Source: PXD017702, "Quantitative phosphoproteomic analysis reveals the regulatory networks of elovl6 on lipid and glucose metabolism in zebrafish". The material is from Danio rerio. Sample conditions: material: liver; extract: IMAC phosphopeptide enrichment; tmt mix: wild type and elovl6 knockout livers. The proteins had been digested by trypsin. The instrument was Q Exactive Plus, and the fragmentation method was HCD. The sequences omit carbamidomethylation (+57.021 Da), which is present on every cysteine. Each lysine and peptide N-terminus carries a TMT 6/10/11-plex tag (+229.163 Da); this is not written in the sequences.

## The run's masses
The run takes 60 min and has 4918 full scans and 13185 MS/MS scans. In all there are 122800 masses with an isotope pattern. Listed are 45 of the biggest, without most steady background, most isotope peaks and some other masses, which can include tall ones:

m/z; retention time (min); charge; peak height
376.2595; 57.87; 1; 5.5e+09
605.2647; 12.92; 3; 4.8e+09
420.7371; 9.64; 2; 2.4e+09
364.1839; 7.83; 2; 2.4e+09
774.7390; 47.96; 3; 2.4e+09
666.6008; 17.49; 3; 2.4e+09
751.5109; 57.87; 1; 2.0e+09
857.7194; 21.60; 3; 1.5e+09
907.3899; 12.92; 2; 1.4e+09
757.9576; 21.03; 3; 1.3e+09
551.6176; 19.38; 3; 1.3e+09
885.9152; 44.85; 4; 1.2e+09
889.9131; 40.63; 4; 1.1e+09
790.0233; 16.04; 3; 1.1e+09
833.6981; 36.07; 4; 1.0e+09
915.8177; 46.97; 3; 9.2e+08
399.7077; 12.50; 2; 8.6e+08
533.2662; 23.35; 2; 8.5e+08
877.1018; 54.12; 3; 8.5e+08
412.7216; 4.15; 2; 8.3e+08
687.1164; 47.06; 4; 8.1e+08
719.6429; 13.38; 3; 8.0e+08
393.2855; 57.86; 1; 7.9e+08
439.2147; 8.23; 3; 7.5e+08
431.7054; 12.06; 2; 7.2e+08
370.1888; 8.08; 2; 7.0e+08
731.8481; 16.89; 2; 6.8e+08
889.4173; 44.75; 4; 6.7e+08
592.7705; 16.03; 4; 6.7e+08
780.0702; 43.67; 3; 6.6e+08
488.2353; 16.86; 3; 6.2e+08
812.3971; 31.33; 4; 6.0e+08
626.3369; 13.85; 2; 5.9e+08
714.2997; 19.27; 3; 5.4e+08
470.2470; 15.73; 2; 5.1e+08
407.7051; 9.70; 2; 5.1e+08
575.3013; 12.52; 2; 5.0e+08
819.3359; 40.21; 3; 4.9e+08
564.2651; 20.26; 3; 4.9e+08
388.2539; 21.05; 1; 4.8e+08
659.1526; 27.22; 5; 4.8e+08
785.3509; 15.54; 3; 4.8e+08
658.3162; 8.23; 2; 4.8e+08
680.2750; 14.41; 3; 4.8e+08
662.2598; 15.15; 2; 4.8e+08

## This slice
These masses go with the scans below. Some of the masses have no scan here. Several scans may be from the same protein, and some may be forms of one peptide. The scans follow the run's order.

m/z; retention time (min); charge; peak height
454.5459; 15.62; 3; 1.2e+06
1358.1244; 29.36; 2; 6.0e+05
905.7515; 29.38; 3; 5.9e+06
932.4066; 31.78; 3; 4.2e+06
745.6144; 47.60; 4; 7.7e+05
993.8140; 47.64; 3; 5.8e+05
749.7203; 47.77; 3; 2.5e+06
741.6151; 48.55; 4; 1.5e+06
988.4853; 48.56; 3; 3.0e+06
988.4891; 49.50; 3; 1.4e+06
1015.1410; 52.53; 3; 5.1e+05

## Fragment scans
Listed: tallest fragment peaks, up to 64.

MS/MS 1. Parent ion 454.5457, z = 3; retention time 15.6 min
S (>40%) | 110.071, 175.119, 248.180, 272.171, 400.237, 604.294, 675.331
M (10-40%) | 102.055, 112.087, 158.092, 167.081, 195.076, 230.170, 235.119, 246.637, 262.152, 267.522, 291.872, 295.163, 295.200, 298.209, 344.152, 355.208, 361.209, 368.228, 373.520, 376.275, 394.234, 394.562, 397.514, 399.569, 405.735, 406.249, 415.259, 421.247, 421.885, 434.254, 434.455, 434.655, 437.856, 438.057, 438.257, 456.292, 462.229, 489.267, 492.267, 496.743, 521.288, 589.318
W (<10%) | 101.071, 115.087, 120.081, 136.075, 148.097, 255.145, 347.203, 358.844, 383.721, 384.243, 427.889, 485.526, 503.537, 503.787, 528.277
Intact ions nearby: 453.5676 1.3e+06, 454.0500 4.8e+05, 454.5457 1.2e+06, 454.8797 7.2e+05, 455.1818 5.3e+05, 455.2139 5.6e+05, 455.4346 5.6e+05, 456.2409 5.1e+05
Top hit: MQDAPHT[Phospho]PR
ID confidence: very strong, 99%
Also possible: none
Fragment ions:
272.17 → y2
604.29 → b3
175.12 → y1
110.07 → imm H
675.33 → b4
230.17 → intact tag
112.09 → imm R-17
589.32 → y5-98
492.27 → y4-98
158.09 → y1-17
361.21 → b1
496.74 → b7-98^2
344.15 → y5^2
355.21 → y3-98
489.27 → b2
295.16 → y5-98^2
246.64 → y4-98^2
421.89 → prec-98^3
255.15 → y2-17
101.07 → imm Q

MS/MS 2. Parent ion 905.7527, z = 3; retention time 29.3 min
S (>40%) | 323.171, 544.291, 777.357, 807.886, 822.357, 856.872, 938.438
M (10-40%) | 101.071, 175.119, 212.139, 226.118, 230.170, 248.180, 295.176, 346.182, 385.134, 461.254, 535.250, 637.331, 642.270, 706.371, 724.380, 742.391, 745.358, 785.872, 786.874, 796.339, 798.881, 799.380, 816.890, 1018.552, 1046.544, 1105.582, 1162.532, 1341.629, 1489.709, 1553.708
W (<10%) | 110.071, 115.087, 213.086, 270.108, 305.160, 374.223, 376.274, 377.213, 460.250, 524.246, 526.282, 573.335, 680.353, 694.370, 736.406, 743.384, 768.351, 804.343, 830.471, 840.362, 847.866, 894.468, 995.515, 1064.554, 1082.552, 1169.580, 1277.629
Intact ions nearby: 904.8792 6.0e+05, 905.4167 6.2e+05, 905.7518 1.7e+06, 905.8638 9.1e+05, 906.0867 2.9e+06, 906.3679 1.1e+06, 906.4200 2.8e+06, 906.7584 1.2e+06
Top hit: SGST[Phospho]PTPPQPN[Deamidated]GDSSTSAVIM[Oxidation]TTR
ID confidence: strong, 90%
Also possible: none
Fragment ions:
822.36 → b6-18
544.29 → b4-98
323.17 → int. PPQ
777.36 → y15^2
938.44 → y18^2
745.36 → y15-64^2
742.39 → b6-98
535.25 → int. PPQPN[Deamidated]
1162.53 → b9
230.17 → intact tag
175.12 → y1
1553.71 → y15
1489.71 → y15-64
385.13 → int. PN[Deamidated]GD
226.12 → int. PQ
642.27 → b4
101.07 → imm Q
1105.58 → y11-64
637.33 → y5
1341.63 → y13
1018.55 → y10-64
461.25 → b3
1169.58 → y11
840.36 → b6
1277.63 → y13-64
894.47 → y8
573.34 → y5-64
524.25 → y4
995.52 → y9
1082.55 → y10
213.09 → int. PN[Deamidated]
830.47 → y8-64
768.35 → y15-18^2
374.22 → b2
460.25 → y4-64
1064.55 → b9-98
377.21 → y3
270.11 → int. PN[Deamidated]G
736.41 → y6

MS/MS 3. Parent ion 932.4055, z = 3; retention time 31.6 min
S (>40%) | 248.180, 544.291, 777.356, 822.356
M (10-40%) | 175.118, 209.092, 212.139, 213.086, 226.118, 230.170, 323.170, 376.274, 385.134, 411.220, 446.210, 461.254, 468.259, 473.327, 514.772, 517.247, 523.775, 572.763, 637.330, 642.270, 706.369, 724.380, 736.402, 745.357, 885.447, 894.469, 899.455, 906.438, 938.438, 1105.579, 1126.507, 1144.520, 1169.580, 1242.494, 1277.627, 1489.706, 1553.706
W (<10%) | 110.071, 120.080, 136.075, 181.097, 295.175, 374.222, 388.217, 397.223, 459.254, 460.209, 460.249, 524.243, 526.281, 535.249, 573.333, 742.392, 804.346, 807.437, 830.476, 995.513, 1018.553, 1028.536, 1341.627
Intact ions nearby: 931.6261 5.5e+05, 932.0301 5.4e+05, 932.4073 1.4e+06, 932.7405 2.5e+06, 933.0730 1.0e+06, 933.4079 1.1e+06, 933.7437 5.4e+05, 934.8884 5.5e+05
Relative to scan 2, the neutral mass is about 79.96 Da heavier. Shared peaks include that scan's y6, y8, y9, y11, y13, y15, y15^2 and y18^2. Moved by the same mass: that scan's b9 to 1242.49.
Top hit: SGST[Phospho]PT[Phospho]PPQPN[Deamidated]GDSSTSAVIM[Oxidation]TTR
ID confidence: strong, 90%
Also possible: none
Fragment ions:
822.36 → b6-98
544.29 → b4-98
777.36 → y15^2
745.36 → y15-64^2
323.17 → int. PPQ
230.17 → intact tag
938.44 → y18^2
385.13 → int. PN[Deamidated]GD
1553.71 → y15
175.12 → y1
906.44 → y18-64^2
637.33 → y5
1489.71 → y15-64
461.25 → b3
1144.52 → b9-98
1169.58 → y11
1105.58 → y11-64
642.27 → b4
894.47 → y8
1242.49 → b9
736.40 → y6
1277.63 → y13-64
535.25 → int. PPQPN[Deamidated]
995.51 → y9
524.24 → y4
573.33 → y5-64
1018.55 → y10-64
374.22 → b2
807.44 → y7
830.48 → y8-64
460.25 → y4-64
1341.63 → y13

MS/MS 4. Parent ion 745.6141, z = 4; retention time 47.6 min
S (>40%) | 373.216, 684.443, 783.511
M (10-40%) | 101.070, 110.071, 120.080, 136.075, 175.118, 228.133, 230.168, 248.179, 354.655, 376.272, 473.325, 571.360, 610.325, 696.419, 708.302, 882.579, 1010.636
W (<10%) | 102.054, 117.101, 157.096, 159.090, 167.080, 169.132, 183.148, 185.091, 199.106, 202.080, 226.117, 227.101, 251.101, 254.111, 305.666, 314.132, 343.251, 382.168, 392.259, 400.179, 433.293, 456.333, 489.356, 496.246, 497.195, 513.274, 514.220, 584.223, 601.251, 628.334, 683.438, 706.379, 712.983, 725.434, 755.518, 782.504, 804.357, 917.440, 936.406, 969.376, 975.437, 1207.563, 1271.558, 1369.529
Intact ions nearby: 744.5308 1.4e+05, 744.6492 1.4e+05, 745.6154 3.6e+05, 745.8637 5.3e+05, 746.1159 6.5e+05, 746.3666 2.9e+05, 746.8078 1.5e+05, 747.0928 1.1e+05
Top hit: LLDLVVQPSSQNSPESSNM[Oxidation]PGT[Phospho]PTR
ID confidence: very strong, 99%
Also possible: none
Fragment ions:
783.51 → b5
684.44 → b4
373.22 → y3
571.36 → b3
610.33 → y6-98
882.58 → b6
230.17 → intact tag
708.30 → y6
1010.64 → b7
228.13 → int. VQ
101.07 → imm Q
175.12 → y1
354.66 → y6^2
227.10 → int. PE
343.25 → b1
400.18 → int. QPSS
601.25 → int. PSSQNS
185.09 → int. PS
167.08 → int. PS-18
755.52 → a5
102.05 → imm E
199.11 → int. PT
936.41 → y18-98^2
456.33 → b2
226.12 → int. QP
1271.56 → y12-98
202.08 → int. NS
513.27 → y5-98
514.22 → int. PSSQN
157.10 → int. PS-28
1369.53 → y12
314.13 → int. SPE
305.67 → y6-98^2
969.38 → y8

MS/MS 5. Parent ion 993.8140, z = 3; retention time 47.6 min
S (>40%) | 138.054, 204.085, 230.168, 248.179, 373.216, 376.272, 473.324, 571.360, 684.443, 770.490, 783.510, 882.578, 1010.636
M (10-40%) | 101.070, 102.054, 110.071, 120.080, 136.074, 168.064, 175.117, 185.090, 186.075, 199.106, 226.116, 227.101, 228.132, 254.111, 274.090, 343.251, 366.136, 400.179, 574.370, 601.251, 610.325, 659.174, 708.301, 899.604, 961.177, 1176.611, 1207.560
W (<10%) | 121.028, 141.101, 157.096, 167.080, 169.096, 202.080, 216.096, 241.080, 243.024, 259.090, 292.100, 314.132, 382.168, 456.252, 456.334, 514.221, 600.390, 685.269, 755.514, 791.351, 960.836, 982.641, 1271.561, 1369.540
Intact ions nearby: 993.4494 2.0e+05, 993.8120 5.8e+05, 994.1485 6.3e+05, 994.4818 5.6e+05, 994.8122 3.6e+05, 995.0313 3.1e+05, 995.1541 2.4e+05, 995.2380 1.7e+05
Same neutral mass as scan 4, in a different charge state and at about the same time. Recurring here: scan 4's b4, b5, b6, b7, y1, y3, y6 and y12.
Top hit: LLDLVVQPSSQNSPESSNM[Oxidation]PGT[Phospho]PTR
ID confidence: very strong, 98%
Also possible: none
Fragment ions:
783.51 → b5
1010.64 → b7
882.58 → b6
373.22 → y3
230.17 → intact tag
684.44 → b4
571.36 → b3
610.33 → y6-98
708.30 → y6
175.12 → y1
601.25 → int. PSSQNS
343.25 → b1
101.07 → imm Q
102.05 → imm E
400.18 → int. QPSS
1369.54 → y12
1271.56 → y12-98
456.33 → b2
685.27 → y12^2
514.22 → int. PSSQN
982.64 → a7
755.51 → a5
456.25 → y4-98
314.13 → int. SPE

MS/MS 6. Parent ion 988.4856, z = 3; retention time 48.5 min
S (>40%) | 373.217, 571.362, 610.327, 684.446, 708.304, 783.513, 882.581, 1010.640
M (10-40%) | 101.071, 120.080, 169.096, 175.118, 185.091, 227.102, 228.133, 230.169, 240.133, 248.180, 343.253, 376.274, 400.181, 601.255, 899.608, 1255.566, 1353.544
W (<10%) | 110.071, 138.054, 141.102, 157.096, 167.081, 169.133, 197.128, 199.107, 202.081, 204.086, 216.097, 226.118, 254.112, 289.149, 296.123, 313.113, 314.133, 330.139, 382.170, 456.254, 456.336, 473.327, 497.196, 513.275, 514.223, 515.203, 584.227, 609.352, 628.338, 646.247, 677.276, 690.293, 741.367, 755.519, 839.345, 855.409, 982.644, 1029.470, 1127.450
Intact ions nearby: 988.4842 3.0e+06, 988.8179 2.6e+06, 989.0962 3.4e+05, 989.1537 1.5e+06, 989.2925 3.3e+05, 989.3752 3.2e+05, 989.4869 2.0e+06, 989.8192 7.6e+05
Relative to scan 5, this peptide measures about 15.99 Da lighter. Shared peaks include scan 5's b3, b4, b5, b6, b7, y1, y3 and y6. Shifted by that mass, divided by the ion's charge: that scan's y12 to 1353.54, y12^2 to 677.28.
Top hit: LLDLVVQPSSQNSPESSNMPGT[Phospho]PTR
ID confidence: very strong, 99%
Also possible: none
Fragment ions:
783.51 → b5
1010.64 → b7
882.58 → b6
373.22 → y3
610.33 → y6-98
684.45 → b4
708.30 → y6
571.36 → b3
230.17 → intact tag
1255.57 → y12-98
175.12 → y1
601.26 → int. PSSQNS
227.10 → int. PE
228.13 → int. VQ
343.25 → b1
1353.54 → y12
400.18 → int. QPSS
101.07 → imm Q
185.09 → int. PS
646.25 → int. PESSNM
456.34 → b2
982.64 → a7
755.52 → a5
157.10 → int. PS-28
199.11 → int. PT
514.22 → int. PSSQN
1029.47 → y10-98
202.08 → int. NS
314.13 → int. SPE
741.37 → y7-98
456.25 → y4-98
167.08 → int. PS-18
1127.45 → y10
216.10 → int. SQ
855.41 → y8-98
226.12 → int. QP
296.12 → int. SPE-18
677.28 → y12^2
330.14 → int. SQN
513.28 → y5-98
515.20 → int. PESSN
690.29 → y6-18
839.35 → y7

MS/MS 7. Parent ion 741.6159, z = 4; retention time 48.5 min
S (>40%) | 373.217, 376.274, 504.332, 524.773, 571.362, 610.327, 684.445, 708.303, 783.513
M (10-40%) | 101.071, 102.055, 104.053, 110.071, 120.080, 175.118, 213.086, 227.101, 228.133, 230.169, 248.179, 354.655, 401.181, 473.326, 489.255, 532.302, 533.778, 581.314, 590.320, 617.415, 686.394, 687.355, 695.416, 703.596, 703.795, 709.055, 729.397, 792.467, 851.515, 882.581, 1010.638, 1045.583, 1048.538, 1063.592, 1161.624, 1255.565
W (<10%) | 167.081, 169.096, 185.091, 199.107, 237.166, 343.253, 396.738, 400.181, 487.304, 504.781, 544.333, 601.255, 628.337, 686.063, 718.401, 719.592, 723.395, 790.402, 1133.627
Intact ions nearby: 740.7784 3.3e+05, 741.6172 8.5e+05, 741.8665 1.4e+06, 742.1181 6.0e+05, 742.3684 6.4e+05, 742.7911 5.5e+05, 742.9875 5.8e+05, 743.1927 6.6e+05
Same neutral mass as scan 6, in a different charge state and at about the same time. Recurring here: scan 6's b3, b4, b5, b6, b7, y1, y3 and y6.
Top hit: LLDLVVQPSSQNSPESSNMPGT[Phospho]PTR
ID confidence: strong, 90%
Also possible: none
Fragment ions:
783.51 → b5
684.45 → b4
610.33 → y6-98
571.36 → b3
708.30 → y6
373.22 → y3
230.17 → intact tag
882.58 → b6
1010.64 → b7
354.66 → y6^2
101.07 → imm Q
175.12 → y1
102.06 → imm E
104.05 → imm M
1255.57 → y12-98
601.26 → int. PSSQNS
400.18 → int. QPSS
343.25 → b1

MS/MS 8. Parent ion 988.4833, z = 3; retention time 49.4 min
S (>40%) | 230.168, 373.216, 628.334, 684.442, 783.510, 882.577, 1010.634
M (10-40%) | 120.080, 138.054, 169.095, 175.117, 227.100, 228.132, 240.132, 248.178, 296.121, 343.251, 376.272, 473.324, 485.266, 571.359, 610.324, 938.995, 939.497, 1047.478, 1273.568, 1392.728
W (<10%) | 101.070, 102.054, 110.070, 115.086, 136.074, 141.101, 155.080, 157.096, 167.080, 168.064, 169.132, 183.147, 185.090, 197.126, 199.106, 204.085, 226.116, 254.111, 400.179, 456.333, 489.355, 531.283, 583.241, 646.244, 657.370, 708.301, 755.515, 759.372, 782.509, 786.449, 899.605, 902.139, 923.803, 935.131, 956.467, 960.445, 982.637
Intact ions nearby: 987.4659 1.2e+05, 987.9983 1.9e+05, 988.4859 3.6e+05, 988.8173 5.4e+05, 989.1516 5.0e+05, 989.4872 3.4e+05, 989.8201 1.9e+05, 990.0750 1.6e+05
Same neutral mass as scan 7, in a different charge state. A modification may sit on another residue here, which would move the fragments between the two sites. The peaks in common include that scan's b1, b3, b4, b5, b6, b7, y1 and y3.
Top hit: LLDLVVQPSSQNS[Phospho]PESSNMPGTPTR
ID confidence: weak, 60%
Also possible: LLDLVVQPS[Phospho]SQNSPESSNMPGTPTR (very weak, 20%); LLDLVVQPSS[Phospho]QNSPESSNMPGTPTR (very weak, 15%)
The fragments leave the site open.
Fragment ions (best match):
628.33 → y6
783.51 → b5
1010.63 → b7
882.58 → b6
373.22 → y3
684.44 → b4
230.17 → intact tag
571.36 → b3
1273.57 → y12
175.12 → y1
1047.48 → y10
227.10 → int. PE
228.13 → int. VQ
610.32 → y6-18
343.25 → b1
101.07 → imm Q
185.09 → int. PS
199.11 → int. TP
759.37 → y7
960.45 → y9
226.12 → int. QP
456.33 → b2
982.64 → a7
167.08 → int. PS-18
531.28 → y5
155.08 → int. PG
646.24 → int. PESSNM
400.18 → int. QPSS
755.52 → a5
102.05 → imm E
157.10 → int. PS-28

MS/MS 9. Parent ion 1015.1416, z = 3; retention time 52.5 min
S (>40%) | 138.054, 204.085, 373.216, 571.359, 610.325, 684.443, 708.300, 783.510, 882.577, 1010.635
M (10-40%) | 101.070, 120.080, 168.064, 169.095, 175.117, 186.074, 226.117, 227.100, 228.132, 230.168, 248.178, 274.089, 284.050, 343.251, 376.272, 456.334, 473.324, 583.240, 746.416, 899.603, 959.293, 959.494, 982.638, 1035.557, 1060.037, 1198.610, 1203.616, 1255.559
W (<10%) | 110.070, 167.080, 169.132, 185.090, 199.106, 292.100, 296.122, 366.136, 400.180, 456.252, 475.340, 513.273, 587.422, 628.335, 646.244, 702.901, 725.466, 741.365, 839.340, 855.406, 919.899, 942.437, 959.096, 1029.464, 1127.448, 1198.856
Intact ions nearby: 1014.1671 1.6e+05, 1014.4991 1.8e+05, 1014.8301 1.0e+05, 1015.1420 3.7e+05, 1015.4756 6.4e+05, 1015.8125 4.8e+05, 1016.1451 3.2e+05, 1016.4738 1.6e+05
Relative to scan 6, this peptide measures about 79.97 Da heavier. Shared peaks include scan 6's b5, b6, b7, y1, y3, y6, y7 and y10.
Top hit: LLDLVVQPSSQNS[Phospho]PESSNMPGT[Phospho]PTR
ID confidence: weak, 60%
Also possible: LLDLVVQPS[Phospho]SQNSPESSNMPGT[Phospho]PTR (very weak, 20%); LLDLVVQPSS[Phospho]QNSPESSNMPGT[Phospho]PTR (very weak, 20%)
The fragments leave the site open.
Fragment ions (best match):
783.51 → b5
1010.64 → b7
610.33 → y6-98
882.58 → b6
708.30 → y6
373.22 → y3
684.44 → b4
571.36 → b3
230.17 → intact tag
175.12 → y1
343.25 → b1
227.10 → int. PE
226.12 → int. QP
101.07 → imm Q
456.33 → b2
228.13 → int. VQ
1255.56 → y12-98
982.64 → a7
741.37 → y7-98
456.25 → y4-98
646.24 → int. PESSNM
1029.46 → y10-98
199.11 → int. PT
839.34 → y7
855.41 → y8-98
1127.45 → y10
167.08 → int. PS-18
513.27 → y5-98
185.09 → int. PS
942.44 → y9-98
400.18 → int. QPSS

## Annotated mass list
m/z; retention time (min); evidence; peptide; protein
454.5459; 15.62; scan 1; MQDAPHT[Phospho]PR; ahctf1
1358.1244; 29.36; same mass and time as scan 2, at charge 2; SGST[Phospho]PTPPQPN[Deamidated]GDSSTSAVIM[Oxidation]TTR; eif4g1b
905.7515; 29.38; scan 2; SGST[Phospho]PTPPQPN[Deamidated]GDSSTSAVIM[Oxidation]TTR; eif4g1b
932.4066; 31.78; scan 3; SGST[Phospho]PT[Phospho]PPQPN[Deamidated]GDSSTSAVIM[Oxidation]TTR; eif4g1b
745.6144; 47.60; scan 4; LLDLVVQPSSQNSPESSNM[Oxidation]PGT[Phospho]PTR; ahctf1
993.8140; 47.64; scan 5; LLDLVVQPSSQNSPESSNM[Oxidation]PGT[Phospho]PTR; ahctf1
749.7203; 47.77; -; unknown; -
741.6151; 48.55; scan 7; LLDLVVQPSSQNSPESSNMPGT[Phospho]PTR; ahctf1
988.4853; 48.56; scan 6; LLDLVVQPSSQNSPESSNMPGT[Phospho]PTR; ahctf1
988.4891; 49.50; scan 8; LLDLVVQPSSQNS[Phospho]PESSNMPGTPTR (site uncertain); ahctf1
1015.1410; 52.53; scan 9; LLDLVVQPSSQNS[Phospho]PESSNMPGT[Phospho]PTR (site uncertain); ahctf1

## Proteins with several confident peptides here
- Scans 1, 4, 5, 6, 7, 8 and 9: 2 peptides of AT hook-containing transcription factor 1 (ahctf1, A0A8N7T6T7). These scans cover residues 1118-1142 and 1917-1925 of its 2527 residues.